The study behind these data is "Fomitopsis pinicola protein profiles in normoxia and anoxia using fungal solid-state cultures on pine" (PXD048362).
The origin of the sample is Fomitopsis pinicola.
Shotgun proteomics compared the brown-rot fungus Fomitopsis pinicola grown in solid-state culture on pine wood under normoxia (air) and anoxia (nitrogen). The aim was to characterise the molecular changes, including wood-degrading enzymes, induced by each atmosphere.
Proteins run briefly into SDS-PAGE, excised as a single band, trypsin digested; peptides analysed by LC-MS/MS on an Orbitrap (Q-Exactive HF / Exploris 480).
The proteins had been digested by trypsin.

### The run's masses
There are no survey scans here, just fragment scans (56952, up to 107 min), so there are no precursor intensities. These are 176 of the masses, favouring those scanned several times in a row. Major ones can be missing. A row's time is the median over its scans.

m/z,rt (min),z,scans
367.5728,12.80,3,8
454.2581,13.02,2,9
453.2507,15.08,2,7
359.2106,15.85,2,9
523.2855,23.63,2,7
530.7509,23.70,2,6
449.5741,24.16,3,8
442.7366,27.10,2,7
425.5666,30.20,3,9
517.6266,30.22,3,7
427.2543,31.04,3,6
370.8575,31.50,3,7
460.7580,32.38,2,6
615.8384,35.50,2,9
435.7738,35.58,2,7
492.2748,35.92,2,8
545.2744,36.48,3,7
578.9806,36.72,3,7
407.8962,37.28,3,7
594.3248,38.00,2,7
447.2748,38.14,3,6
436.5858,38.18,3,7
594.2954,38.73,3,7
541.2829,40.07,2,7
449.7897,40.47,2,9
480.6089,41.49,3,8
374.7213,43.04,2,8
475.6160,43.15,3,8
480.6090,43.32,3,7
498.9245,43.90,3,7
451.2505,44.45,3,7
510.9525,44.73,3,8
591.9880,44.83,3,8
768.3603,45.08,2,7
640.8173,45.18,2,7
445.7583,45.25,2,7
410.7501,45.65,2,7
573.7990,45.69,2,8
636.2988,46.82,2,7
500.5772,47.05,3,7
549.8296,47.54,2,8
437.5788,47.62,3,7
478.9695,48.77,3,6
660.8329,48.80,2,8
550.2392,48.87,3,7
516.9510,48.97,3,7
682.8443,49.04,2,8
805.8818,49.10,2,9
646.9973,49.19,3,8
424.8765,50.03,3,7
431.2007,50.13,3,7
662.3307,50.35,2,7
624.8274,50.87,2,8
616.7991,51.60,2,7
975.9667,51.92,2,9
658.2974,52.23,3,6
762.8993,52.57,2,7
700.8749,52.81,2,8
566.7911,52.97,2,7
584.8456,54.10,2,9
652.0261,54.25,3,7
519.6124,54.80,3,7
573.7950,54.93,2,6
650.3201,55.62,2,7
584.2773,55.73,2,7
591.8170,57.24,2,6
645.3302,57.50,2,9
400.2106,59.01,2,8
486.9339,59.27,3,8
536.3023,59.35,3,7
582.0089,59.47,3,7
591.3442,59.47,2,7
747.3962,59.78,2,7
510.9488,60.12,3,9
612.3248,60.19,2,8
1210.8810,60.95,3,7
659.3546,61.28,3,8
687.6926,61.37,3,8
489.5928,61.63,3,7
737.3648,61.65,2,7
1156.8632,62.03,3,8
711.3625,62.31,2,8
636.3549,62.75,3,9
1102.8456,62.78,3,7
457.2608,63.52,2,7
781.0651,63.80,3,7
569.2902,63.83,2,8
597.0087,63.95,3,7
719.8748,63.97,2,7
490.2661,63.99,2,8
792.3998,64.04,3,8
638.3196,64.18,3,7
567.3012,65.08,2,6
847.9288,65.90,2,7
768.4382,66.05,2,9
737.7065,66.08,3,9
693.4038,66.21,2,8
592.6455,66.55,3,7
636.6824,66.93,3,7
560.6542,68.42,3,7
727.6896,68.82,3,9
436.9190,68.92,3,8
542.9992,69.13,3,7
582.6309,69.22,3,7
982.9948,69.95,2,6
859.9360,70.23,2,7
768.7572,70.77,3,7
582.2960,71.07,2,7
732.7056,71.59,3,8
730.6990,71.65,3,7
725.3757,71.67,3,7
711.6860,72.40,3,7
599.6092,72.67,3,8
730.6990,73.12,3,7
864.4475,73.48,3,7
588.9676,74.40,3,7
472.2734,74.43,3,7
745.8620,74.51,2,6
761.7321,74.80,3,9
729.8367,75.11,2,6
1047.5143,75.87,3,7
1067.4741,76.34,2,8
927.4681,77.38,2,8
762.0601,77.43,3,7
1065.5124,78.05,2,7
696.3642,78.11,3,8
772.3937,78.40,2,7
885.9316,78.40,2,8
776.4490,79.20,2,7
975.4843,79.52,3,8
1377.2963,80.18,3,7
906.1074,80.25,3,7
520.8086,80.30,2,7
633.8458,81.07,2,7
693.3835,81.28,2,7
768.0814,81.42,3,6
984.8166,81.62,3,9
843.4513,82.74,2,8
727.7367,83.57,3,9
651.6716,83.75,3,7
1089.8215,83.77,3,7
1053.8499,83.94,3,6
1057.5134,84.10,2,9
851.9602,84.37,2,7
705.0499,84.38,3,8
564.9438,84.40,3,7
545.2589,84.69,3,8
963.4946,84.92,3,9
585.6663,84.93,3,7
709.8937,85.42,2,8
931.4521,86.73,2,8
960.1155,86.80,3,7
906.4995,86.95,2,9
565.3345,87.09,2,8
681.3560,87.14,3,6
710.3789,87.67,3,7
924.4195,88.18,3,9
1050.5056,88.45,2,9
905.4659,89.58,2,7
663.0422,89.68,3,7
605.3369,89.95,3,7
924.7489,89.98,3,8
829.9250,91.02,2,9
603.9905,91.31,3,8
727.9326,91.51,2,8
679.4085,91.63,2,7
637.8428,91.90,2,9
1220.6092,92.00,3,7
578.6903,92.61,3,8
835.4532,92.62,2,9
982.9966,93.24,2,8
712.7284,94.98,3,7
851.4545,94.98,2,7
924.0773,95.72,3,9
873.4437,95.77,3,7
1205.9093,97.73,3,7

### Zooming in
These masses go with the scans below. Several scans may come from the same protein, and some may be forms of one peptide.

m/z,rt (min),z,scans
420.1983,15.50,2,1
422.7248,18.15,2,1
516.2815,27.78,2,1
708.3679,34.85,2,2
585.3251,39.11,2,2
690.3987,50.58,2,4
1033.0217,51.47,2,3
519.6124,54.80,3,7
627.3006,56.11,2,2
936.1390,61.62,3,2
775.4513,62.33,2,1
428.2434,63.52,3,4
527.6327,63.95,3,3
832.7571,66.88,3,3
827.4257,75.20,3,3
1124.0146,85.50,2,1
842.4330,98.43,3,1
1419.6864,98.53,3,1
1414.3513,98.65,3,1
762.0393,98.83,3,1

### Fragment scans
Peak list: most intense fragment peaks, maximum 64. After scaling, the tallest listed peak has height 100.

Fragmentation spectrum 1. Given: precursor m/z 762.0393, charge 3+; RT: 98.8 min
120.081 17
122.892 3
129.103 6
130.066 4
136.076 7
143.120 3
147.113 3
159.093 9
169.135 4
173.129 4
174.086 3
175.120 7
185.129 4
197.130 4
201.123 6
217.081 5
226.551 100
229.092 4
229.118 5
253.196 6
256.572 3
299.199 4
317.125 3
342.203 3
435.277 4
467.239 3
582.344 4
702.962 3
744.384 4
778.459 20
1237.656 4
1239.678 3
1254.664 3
Candidates, best first:
* TDEGNLDWVFNNTPVFFIR (strong)
Protein: Catalase (FOMPIDRAFT_1147363, S8E811, Fomitopsis schrenkii)
Fragment assignments:
- y1, 175.12
- y3, 435.28
- y4, 582.34
- y6, 778.46
- y10, 1254.66
- b2, 217.08
- y10-NH3, 1237.66
- Imm-F, 120.08
- Imm-W, 159.09

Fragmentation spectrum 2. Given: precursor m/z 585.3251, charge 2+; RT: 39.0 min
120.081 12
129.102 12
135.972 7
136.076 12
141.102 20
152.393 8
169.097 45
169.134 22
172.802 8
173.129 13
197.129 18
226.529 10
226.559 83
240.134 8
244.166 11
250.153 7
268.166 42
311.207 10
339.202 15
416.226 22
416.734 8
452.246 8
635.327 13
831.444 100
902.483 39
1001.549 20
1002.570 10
Candidates, best first:
* APVAPVANFQR (strong)
Protein: Catalase (FOMPIDRAFT_1147363, S8E811, Fomitopsis schrenkii)
Fragment assignments:
- y5, 635.33
- y7, 831.44
- y7++, 416.23
- y8, 902.48
- y9, 1001.55
- b2, 169.10
- b3, 268.17
- b4, 339.20
- b3-H2O, 250.15
- a2, 141.10
- a4, 311.21
- int. PV-CO, 169.13
- int. PV, 197.13
- Imm-F, 120.08

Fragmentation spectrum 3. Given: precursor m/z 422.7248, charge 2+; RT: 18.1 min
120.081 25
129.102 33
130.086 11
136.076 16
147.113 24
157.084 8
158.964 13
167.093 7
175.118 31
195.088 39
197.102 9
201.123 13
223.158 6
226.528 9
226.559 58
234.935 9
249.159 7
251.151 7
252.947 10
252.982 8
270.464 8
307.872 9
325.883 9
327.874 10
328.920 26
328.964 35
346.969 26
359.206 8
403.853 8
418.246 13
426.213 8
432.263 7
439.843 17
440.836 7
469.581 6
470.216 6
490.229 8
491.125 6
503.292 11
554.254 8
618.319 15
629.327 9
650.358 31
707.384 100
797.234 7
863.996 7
Candidates, best first:
* HGFAGISR (very strong)
Protein: ClpP/crotonase (FOMPIDRAFT_1142360, S8FQA6, Fomitopsis schrenkii)
Fragment assignments:
- y1, 175.12
- y4, 432.26
- y5, 503.29
- y6, 650.36
- y7, 707.38
- b2, 195.09
- b5, 470.22
- a2, 167.09
- Imm-F, 120.08

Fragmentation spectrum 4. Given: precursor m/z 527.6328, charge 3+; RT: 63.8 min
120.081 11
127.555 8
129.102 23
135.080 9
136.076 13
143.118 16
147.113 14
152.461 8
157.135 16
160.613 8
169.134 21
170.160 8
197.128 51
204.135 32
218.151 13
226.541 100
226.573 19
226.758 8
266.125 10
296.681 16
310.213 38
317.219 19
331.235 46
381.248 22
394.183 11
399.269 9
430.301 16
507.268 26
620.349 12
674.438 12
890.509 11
Candidates, best first:
* IAGHQLASEMLLLGK (very strong)
Protein: ClpP/crotonase (FOMPIDRAFT_1142360, S8FQA6, Fomitopsis schrenkii)
Fragment assignments:
- y1, 147.11
- y2, 204.14
- y3, 317.22
- y4, 430.30
- y6, 674.44
- y8, 890.51
- b5, 507.27
- b6, 620.35
- y1-H2O, 129.10
- a2, 157.14
- int. AGH, 266.13
- int. AGHQ, 394.18

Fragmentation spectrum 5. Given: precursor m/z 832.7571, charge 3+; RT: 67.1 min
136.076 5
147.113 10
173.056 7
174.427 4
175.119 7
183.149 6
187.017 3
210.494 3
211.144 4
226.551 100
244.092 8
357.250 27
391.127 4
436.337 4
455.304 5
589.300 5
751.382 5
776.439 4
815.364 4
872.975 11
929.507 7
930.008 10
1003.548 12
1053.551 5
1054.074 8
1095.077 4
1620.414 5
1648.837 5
Candidates, best first:
* DGAM(ox)TFISQGARPNYQSSLVPLK (strong)
Protein: Catalase (FOMPIDRAFT_1147363, S8E811, Fomitopsis schrenkii)
Fragment assignments:
- y1, 147.11
- y3, 357.25
- y16++, 872.98
- y17++, 929.51
- b2, 173.06
- b3, 244.09
- b4, 391.13
- Imm-Y, 136.08
- y17++ M+1, 930.01

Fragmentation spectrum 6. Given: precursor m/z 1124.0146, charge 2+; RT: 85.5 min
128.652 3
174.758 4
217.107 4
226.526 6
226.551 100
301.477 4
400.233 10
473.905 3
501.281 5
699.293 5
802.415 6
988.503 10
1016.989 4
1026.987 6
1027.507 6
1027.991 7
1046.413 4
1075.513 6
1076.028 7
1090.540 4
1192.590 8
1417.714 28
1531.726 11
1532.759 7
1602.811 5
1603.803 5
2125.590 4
Candidates, best first:
* GEAAGTDPNNQGFWGMLTPQR (strong)
Protein: Uncharacterized protein (DAEQUDRAFT_750506, A0A165QZG4, Daedalea quercina)
Fragment assignments:
- y3, 400.23
- y4, 501.28
- y7, 802.42
- y8, 988.50
- y10, 1192.59
- b8, 699.29
- y13-NH3, 1531.73

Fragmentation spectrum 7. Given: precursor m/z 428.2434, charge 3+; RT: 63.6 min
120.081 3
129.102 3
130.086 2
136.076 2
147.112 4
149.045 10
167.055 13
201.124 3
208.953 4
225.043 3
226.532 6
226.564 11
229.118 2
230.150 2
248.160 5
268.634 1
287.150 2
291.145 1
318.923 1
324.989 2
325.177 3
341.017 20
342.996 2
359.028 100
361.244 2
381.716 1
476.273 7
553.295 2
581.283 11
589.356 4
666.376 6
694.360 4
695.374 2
Candidates, best first:
* FRYNILDLTK (very strong)
Protein: Catalase (FOMPIDRAFT_1147363, S8E811, Fomitopsis schrenkii)
Fragment assignments:
- y1, 147.11
- y2, 248.16
- y3, 361.24
- y4, 476.27
- y5, 589.36
- b4, 581.28
- b4++, 291.15
- b5, 694.36
- y1-H2O, 129.10
- y1-NH3, 130.09
- y2-H2O, 230.15
- b2-NH3, 287.15
- a5, 666.38
- Imm-F, 120.08
- Imm-Y, 136.08

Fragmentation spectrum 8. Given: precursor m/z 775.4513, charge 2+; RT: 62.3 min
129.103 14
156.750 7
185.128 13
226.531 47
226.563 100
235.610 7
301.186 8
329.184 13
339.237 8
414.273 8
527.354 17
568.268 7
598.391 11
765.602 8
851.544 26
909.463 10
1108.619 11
Candidates, best first:
* IASGIGEAPGVAPLKVA (strong)
Protein: Catalase (FOMPIDRAFT_1147363, S8E811, Fomitopsis schrenkii)
Fragment assignments:
- y5, 527.35
- y6, 598.39
- y9, 851.54
- y12, 1108.62
- b2, 185.13
- b4, 329.18
- a4, 301.19
- int. PLK, 339.24

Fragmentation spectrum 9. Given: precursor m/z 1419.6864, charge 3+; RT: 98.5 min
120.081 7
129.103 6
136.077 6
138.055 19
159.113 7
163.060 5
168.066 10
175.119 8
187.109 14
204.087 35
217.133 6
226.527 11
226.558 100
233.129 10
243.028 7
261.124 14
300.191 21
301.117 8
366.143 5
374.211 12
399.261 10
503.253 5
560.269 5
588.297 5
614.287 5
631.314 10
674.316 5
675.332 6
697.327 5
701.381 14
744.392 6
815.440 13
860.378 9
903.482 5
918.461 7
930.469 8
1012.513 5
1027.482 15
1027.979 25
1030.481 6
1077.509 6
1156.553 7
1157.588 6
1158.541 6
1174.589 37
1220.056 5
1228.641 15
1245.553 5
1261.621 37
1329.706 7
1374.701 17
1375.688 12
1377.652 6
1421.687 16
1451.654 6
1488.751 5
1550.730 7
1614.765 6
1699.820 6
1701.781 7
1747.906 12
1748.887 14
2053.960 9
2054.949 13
Candidates, best first:
* LAGENPDYGIQSLFEAIEAGKPPSWTAYVQTM(ox)TAEQAEK (weak)
Protein: Catalase (FOMPIDRAFT_1147363, S8E811, Fomitopsis schrenkii), if the peptide is right
Fragment assignments:
- y6, 675.33
- y18, 2053.96
- y18++, 1027.48
- b8, 860.38
- b10, 1030.48
- b11, 1158.54
- b12, 1245.55
- y1-H2O, 129.10
- y13-CH4SO, 1421.69
- b26-H2O++, 1377.65
- Imm-F, 120.08
- Imm-Y, 136.08
- y18++ M+1, 1027.98
- y18 M+1, 2054.95

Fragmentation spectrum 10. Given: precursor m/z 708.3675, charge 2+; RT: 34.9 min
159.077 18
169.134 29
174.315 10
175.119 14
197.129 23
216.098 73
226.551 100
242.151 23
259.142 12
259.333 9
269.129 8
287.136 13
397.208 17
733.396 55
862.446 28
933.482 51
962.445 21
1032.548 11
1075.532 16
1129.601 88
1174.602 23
Candidates, best first:
* SAGAPVAEPYAVQR (very strong)
Protein: Catalase (FOMPIDRAFT_1147363, S8E811, Fomitopsis schrenkii)
Fragment assignments:
- y1, 175.12
- y6, 733.40
- y7, 862.45
- y8, 933.48
- y9, 1032.55
- y10, 1129.60
- b2, 159.08
- b3, 216.10
- b4, 287.14
- b4-H2O, 269.13
- a4, 259.14
- int. PV-CO, 169.13
- int. PV, 197.13
- int. PVAE, 397.21

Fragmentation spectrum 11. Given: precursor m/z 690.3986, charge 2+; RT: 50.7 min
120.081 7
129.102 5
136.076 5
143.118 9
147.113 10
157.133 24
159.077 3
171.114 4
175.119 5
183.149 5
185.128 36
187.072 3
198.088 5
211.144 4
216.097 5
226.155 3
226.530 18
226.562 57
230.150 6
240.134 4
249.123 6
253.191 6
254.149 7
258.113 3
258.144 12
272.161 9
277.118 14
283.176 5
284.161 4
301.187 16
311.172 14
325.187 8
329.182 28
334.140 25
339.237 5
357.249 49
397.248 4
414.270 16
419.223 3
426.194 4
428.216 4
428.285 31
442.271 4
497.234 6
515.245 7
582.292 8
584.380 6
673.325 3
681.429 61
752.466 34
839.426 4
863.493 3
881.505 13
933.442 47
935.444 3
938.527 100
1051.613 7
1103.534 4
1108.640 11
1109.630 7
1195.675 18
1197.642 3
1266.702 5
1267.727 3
Against scan 8, this peptide measures about 170.11 Da lighter. Shared peaks include scan 8's b2 and b4. Shifted by that mass: that scan's y5 to 357.25 (y3 here), y6 to 428.29 (y4 here), y9 to 681.43 (y7 here), y12 to 938.53 (y10 here).
Candidates, best first:
* IASGIGEAPGVAPLK (very strong)
Protein: Catalase (FOMPIDRAFT_1147363, S8E811, Fomitopsis schrenkii)
Fragment assignments:
- y1, 147.11
- y3, 357.25
- y4, 428.29
- y6, 584.38
- y7, 681.43
- y8, 752.47
- y9, 881.51
- y10, 938.53
- y11, 1051.61
- y12, 1108.64
- y13, 1195.68
- y14, 1266.70
- b2, 185.13
- b3, 272.16
- b4, 329.18
- b5, 442.27
- y1-H2O, 129.10
- y3-H2O, 339.24
- y9-H2O, 863.49
- b3-H2O, 254.15
- b4-H2O, 311.17
- a2, 157.13
- a4, 301.19
- a5, 414.27
- int. GI-CO, 143.12
- int. AS, 159.08
- int. GI, 171.11
- int. PL-CO, 183.15
- int. GE, 187.07
- int. ASG-H2O, 198.09
- int. PL, 211.14
- int. ASG, 216.10
- int. SGI-H2O, 240.13
- int. SGI, 258.14
- int. APGV, 325.19

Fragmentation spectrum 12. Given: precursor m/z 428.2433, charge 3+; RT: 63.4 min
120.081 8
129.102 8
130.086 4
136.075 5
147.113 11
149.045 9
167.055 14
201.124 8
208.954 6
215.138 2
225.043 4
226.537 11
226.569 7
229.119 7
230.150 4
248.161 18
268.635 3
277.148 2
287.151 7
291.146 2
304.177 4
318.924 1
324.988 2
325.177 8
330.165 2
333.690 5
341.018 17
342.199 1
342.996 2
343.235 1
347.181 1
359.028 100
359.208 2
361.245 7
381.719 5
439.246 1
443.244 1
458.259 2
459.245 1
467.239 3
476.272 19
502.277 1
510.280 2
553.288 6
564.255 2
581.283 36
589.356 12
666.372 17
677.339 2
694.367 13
The same precursor as scan 7 and at about the same time. Shared peaks include scan 7's b4, b4++, b5, y1, y2, y3, y4 and y5.
Candidates, best first:
* FRYNILDLTK (very strong)
Protein: Catalase (FOMPIDRAFT_1147363, S8E811, Fomitopsis schrenkii)
Fragment assignments:
- y1, 147.11
- y2, 248.16
- y3, 361.25
- y4, 476.27
- y5, 589.36
- b2, 304.18
- b3, 467.24
- b4, 581.28
- b4++, 291.15
- b5, 694.37
- y1-H2O, 129.10
- y1-NH3, 130.09
- y2-H2O, 230.15
- y3-H2O, 343.24
- y4-H2O, 458.26
- y4-NH3, 459.25
- b2-NH3, 287.15
- b4-NH3, 564.26
- b5-NH3, 677.34
- a3, 439.25
- a4, 553.29
- a5, 666.37
- int. DLT, 330.17
- Imm-F, 120.08
- Imm-Y, 136.08

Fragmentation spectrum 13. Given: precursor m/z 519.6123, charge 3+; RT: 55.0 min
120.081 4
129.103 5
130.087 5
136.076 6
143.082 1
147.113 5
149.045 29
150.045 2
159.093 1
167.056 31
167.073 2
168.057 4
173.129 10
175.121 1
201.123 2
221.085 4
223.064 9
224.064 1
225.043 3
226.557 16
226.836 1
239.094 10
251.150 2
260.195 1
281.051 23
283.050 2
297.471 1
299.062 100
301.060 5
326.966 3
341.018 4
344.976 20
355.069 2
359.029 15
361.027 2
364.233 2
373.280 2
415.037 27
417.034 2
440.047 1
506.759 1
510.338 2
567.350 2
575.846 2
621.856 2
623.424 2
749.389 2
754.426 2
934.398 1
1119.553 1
Candidates, best first:
* DGSFHYVQIHLIK (strong)
Protein: Catalase (FOMPIDRAFT_1147363, S8E811, Fomitopsis schrenkii)
Fragment assignments:
- y1, 147.11
- y2, 260.20
- y3, 373.28
- y4, 510.34
- y5, 623.42
- y9++, 575.85
- b8, 934.40
- y1-H2O, 129.10
- y1-NH3, 130.09
- Imm-F, 120.08
- Imm-Y, 136.08

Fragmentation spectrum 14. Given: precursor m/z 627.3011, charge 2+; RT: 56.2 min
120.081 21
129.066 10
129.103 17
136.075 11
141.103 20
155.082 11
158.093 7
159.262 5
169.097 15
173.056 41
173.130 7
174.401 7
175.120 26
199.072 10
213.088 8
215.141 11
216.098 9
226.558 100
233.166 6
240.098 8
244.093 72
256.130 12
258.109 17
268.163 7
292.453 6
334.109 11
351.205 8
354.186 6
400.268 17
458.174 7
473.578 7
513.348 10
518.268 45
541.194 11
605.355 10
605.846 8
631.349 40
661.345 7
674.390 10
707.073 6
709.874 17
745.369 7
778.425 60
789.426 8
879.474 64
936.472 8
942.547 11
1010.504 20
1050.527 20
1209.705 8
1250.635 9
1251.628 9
Candidates, best first:
* DGAMTFISQGAR (very strong)
Protein: Catalase (FOMPIDRAFT_1147363, S8E811, Fomitopsis schrenkii)
Fragment assignments:
- y1, 175.12
- y5, 518.27
- y6, 631.35
- y7, 778.43
- y8, 879.47
- y9, 1010.50
- b2, 173.06
- b3, 244.09
- y1-NH3, 158.09
- b5-H2O, 458.17
- a3, 216.10
- int. GA, 129.07
- Imm-F, 120.08

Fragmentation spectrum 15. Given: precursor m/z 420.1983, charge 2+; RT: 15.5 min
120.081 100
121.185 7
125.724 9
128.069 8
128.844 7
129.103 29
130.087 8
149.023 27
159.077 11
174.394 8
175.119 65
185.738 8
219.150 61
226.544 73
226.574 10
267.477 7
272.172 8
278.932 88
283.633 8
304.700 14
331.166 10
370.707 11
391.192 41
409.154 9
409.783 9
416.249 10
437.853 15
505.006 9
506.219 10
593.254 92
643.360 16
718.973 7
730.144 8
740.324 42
Candidates, best first:
* VFSDTDR (very strong)
Protein: Catalase (FOMPIDRAFT_1147363, S8E811, Fomitopsis schrenkii)
Fragment assignments:
- y1, 175.12
- y3, 391.19
- y4, 506.22
- y5, 593.25
- y6, 740.32
- a2, 219.15
- Imm-F, 120.08

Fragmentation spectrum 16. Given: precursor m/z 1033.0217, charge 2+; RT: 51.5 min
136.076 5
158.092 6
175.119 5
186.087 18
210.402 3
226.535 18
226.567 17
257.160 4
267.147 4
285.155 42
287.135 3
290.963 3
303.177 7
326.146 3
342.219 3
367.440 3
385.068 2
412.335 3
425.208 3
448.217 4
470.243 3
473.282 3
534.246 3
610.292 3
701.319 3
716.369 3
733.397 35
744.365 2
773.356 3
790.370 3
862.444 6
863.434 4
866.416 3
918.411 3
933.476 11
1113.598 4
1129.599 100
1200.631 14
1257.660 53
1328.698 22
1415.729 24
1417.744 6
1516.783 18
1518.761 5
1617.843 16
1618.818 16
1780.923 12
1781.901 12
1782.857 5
Relative to scan 10, this peptide measures about 649.31 Da heavier. Recurring here: that scan's y1, y6, y7, y8 and y10.
Candidates, best first:
* NAVYTTSAGAPVAEPYAVQR (very strong)
Protein: Catalase (FOMPIDRAFT_1147363, S8E811, Fomitopsis schrenkii)
Fragment assignments:
- y1, 175.12
- y2, 303.18
- y4, 473.28
- y6, 733.40
- y7, 862.44
- y8, 933.48
- y10, 1129.60
- y11, 1200.63
- y12, 1257.66
- y13, 1328.70
- y14, 1415.73
- y15, 1516.78
- y16, 1617.84
- b2, 186.09
- b3, 285.16
- b4, 448.22
- y6-NH3, 716.37
- b3-H2O, 267.15
- b8-H2O, 790.37
- a2, 158.09
- a3, 257.16
- int. SAGA, 287.14
- Imm-Y, 136.08

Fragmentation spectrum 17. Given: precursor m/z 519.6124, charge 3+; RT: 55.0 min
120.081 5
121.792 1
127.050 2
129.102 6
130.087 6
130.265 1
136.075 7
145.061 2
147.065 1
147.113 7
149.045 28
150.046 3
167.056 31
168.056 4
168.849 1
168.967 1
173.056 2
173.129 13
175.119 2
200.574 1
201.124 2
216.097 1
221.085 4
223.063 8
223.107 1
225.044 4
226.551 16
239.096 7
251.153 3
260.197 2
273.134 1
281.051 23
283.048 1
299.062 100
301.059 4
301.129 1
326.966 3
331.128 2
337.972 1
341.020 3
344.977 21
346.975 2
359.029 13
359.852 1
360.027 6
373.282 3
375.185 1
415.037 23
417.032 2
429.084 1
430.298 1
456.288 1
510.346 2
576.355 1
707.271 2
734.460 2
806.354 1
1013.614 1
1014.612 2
Same precursor as scan 13 and at about the same time. Shared peaks include scan 13's y1, y2, y3 and y4.
Candidates, best first:
* DGSFHYVQIHLIK (strong)
Protein: Catalase (FOMPIDRAFT_1147363, S8E811, Fomitopsis schrenkii)
Fragment assignments:
- y1, 147.11
- y2, 260.20
- y3, 373.28
- y4, 510.35
- y8, 1013.61
- b2, 173.06
- b6, 707.27
- b7, 806.35
- y1-H2O, 129.10
- y1-NH3, 130.09
- y6-NH3, 734.46
- a2, 145.06
- Imm-F, 120.08
- Imm-Y, 136.08
- y8 M+1, 1014.61

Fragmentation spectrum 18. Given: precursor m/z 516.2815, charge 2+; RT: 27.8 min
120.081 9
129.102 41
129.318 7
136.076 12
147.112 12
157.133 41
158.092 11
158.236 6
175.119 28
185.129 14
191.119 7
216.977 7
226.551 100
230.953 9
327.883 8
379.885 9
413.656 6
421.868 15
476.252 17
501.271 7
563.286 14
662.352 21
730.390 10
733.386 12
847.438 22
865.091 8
Candidates, best first:
* ALNAVSPTMK (very strong)
Protein: ClpP/crotonase (FOMPIDRAFT_1142360, S8FQA6, Fomitopsis schrenkii)
Fragment assignments:
- y1, 147.11
- y4, 476.25
- y5, 563.29
- y6, 662.35
- y7, 733.39
- y8, 847.44
- b2, 185.13
- y1-H2O, 129.10
- a2, 157.13

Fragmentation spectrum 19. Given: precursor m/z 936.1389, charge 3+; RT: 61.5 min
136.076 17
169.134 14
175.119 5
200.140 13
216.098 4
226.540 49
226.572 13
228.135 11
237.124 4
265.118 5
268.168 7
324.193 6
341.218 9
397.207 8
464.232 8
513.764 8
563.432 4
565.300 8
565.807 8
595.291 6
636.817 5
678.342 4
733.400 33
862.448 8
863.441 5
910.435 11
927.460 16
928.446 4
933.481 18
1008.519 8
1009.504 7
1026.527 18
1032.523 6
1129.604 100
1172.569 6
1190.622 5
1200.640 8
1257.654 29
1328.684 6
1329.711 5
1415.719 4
Compared with scan 16, this peptide measures about 741.37 Da heavier. Shared peaks include scan 16's y6, y7, y8, y10, y11, y12, y13 and y14. Shifted by that mass: that scan's b2 to 927.46 (b9 here), b3 to 1026.53 (b10 here).
Candidates, best first:
* QVIASQDNAVYTTSAGAPVAEPYAVQR (very strong)
Protein: Catalase (FOMPIDRAFT_1147363, S8E811, Fomitopsis schrenkii)
Fragment assignments:
- y1, 175.12
- y6, 733.40
- y7, 862.45
- y8, 933.48
- y10, 1129.60
- y10++, 565.30
- y11, 1200.64
- y12, 1257.65
- y13, 1328.68
- y14, 1415.72
- b2, 228.14
- b3, 341.22
- b9, 927.46
- b10, 1026.53
- b3-NH3, 324.19
- b9-NH3, 910.44
- b10-H2O, 1008.52
- b10-NH3, 1009.50
- b11-NH3, 1172.57
- a2, 200.14
- int. SQ, 216.10
- int. YT-CO, 237.12
- int. YT, 265.12
- int. APV, 268.17
- int. PVAE, 397.21
- Imm-Y, 136.08
- y10++ M+1, 565.81

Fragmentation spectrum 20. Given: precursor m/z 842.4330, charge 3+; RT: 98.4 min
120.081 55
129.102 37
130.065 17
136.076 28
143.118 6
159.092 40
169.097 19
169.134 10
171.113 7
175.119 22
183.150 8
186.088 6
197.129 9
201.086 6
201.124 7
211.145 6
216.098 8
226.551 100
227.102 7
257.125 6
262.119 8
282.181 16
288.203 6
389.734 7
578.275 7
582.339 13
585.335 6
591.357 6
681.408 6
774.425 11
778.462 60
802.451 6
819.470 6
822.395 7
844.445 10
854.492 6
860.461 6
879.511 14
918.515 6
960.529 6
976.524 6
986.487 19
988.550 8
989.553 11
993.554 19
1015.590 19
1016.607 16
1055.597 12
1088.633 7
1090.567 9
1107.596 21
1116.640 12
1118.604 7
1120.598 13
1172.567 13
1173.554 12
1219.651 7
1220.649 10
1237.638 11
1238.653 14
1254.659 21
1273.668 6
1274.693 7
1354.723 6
Compared with scan 1, this peptide measures about 241.18 Da heavier. The peaks in common include that scan's y1, y4, y6 and y10.
Candidates, best first:
* IKTDEGNLDWVFNNTPVFFIR (very strong)
Protein: Catalase (FOMPIDRAFT_1147363, S8E811, Fomitopsis schrenkii)
Fragment assignments:
- y1, 175.12
- y2, 288.20
- y4, 582.34
- y5, 681.41
- y6, 778.46
- y6++, 389.73
- y7, 879.51
- y8, 993.55
- y9, 1107.60
- y10, 1254.66
- b9, 986.49
- b10, 1172.57
- y8-NH3, 976.52
- y9-NH3, 1090.57
- y10-NH3, 1237.64
- b10-NH3++, 578.28
- Imm-F, 120.08
- Imm-W, 159.09

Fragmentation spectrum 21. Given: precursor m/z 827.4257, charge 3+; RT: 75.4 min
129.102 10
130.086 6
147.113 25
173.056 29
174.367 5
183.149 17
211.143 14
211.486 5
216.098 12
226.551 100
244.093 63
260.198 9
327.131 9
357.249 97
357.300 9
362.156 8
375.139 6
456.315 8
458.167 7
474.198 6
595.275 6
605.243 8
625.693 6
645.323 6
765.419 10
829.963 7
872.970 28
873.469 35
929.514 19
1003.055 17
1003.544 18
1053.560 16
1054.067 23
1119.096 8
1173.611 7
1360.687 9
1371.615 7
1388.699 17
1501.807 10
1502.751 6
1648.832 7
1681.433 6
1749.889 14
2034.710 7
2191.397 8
Relative to scan 5, the neutral mass is about 15.99 Da lighter. The peaks in common include that scan's b2, b3, y1, y3, y16++ and y17++. Moved by the same mass: that scan's b4 to 375.14.
Candidates, best first:
* DGAMTFISQGARPNYQSSLVPLK (very strong)
Protein: Catalase (FOMPIDRAFT_1147363, S8E811, Fomitopsis schrenkii)
Fragment assignments:
- y1, 147.11
- y2, 260.20
- y3, 357.25
- y4, 456.32
- y14++, 765.42
- y16++, 872.97
- y17++, 929.51
- y18++, 1003.06
- y19++, 1053.56
- y20++, 1119.10
- b2, 173.06
- b3, 244.09
- b4, 375.14
- y1-H2O, 129.10
- y1-NH3, 130.09
- b5-H2O, 458.17
- b6-H2O, 605.24
- a3, 216.10
- int. PL-CO, 183.15
- int. PL, 211.14
- y16++ M+1, 873.47
- y19++ M+1, 1054.07

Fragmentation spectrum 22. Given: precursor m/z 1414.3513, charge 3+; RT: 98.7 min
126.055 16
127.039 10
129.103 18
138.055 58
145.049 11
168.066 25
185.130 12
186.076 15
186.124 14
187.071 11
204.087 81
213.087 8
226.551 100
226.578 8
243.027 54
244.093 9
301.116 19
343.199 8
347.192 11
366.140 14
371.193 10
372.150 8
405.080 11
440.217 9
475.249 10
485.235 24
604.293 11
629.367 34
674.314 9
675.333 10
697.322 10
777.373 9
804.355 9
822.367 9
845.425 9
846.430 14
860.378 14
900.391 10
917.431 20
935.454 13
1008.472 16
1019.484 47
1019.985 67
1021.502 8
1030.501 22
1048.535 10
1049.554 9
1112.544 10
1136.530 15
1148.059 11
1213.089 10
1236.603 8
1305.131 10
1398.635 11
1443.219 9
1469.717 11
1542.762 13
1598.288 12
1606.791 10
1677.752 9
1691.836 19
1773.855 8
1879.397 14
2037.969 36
Candidates, best first:
* LAGENPDYGIQSLFEAIEAGKPPSWTAYVQTMTAEQAEK (strong)
Protein: Catalase (FOMPIDRAFT_1147363, S8E811, Fomitopsis schrenkii)
Fragment assignments:
- y3, 347.19
- y4, 475.25
- y5, 604.29
- y6, 675.33
- y9, 1008.47
- y10, 1136.53
- y12, 1398.64
- y13, 1469.72
- y18, 2037.97
- y18++, 1019.48
- b2, 185.13
- b4, 371.19
- b5, 485.24
- b7, 697.32
- b8, 860.38
- b10, 1030.50
- y1-H2O, 129.10
- y14-NH3++, 777.37
- b9-NH3, 900.39
- a4, 343.20
- int. GEN, 301.12
- int. AGEN, 372.15
- int. PDYGIQ, 674.31
- y18++ M+1, 1019.99

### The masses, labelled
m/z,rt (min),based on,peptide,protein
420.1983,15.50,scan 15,VFSDTDR,Catalase (S8E811)
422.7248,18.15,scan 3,HGFAGISR,ClpP/crotonase (S8FQA6)
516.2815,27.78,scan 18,ALNAVSPTMK,ClpP/crotonase (S8FQA6)
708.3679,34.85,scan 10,SAGAPVAEPYAVQR,Catalase (S8E811)
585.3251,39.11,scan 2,APVAPVANFQR,Catalase (S8E811)
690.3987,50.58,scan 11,IASGIGEAPGVAPLK,Catalase (S8E811)
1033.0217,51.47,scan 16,NAVYTTSAGAPVAEPYAVQR,Catalase (S8E811)
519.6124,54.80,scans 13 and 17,DGSFHYVQIHLIK,Catalase (S8E811)
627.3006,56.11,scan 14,DGAMTFISQGAR,Catalase (S8E811)
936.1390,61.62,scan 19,QVIASQDNAVYTTSAGAPVAEPYAVQR,Catalase (S8E811)
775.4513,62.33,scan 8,IASGIGEAPGVAPLKVA,Catalase (S8E811)
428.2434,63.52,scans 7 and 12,FRYNILDLTK,Catalase (S8E811)
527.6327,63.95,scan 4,IAGHQLASEMLLLGK,ClpP/crotonase (S8FQA6)
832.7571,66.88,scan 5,DGAM(ox)TFISQGARPNYQSSLVPLK,Catalase (S8E811)
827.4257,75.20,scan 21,DGAMTFISQGARPNYQSSLVPLK,Catalase (S8E811)
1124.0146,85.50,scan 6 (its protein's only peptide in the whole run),GEAAGTDPNNQGFWGMLTPQR,Uncharacterized protein (A0A165QZG4) (rests on one peptide)
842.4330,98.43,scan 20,IKTDEGNLDWVFNNTPVFFIR,Catalase (S8E811)
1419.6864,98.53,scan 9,LAGENPDYGIQSLFEAIEAGKPPSWTAYVQTM(ox)TAEQAEK (uncertain),"Catalase (S8E811), if the peptide is right"
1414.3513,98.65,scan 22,LAGENPDYGIQSLFEAIEAGKPPSWTAYVQTMTAEQAEK,Catalase (S8E811)
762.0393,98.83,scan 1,TDEGNLDWVFNNTPVFFIR,Catalase (S8E811)

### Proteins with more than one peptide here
- Scans 1, 2, 5, 7, 8, 10, 11, 12, 13, 14, 15, 16, 17, 19, 20, 21 and 22: 14 peptides of Catalase (FOMPIDRAFT_1147363, S8E811, Fomitopsis schrenkii). These scans cover residues 5-31, 124-144, 214-226, 241-289, 365-398, 438-444 and 482-498 of its 512 residues. Scan 9 may belong here too.
- Scans 3, 4 and 18: 3 peptides of ClpP/crotonase (FOMPIDRAFT_1142360, S8FQA6, Fomitopsis schrenkii). These scans cover residues 10-19, 77-84 and 144-158 of its 259 residues.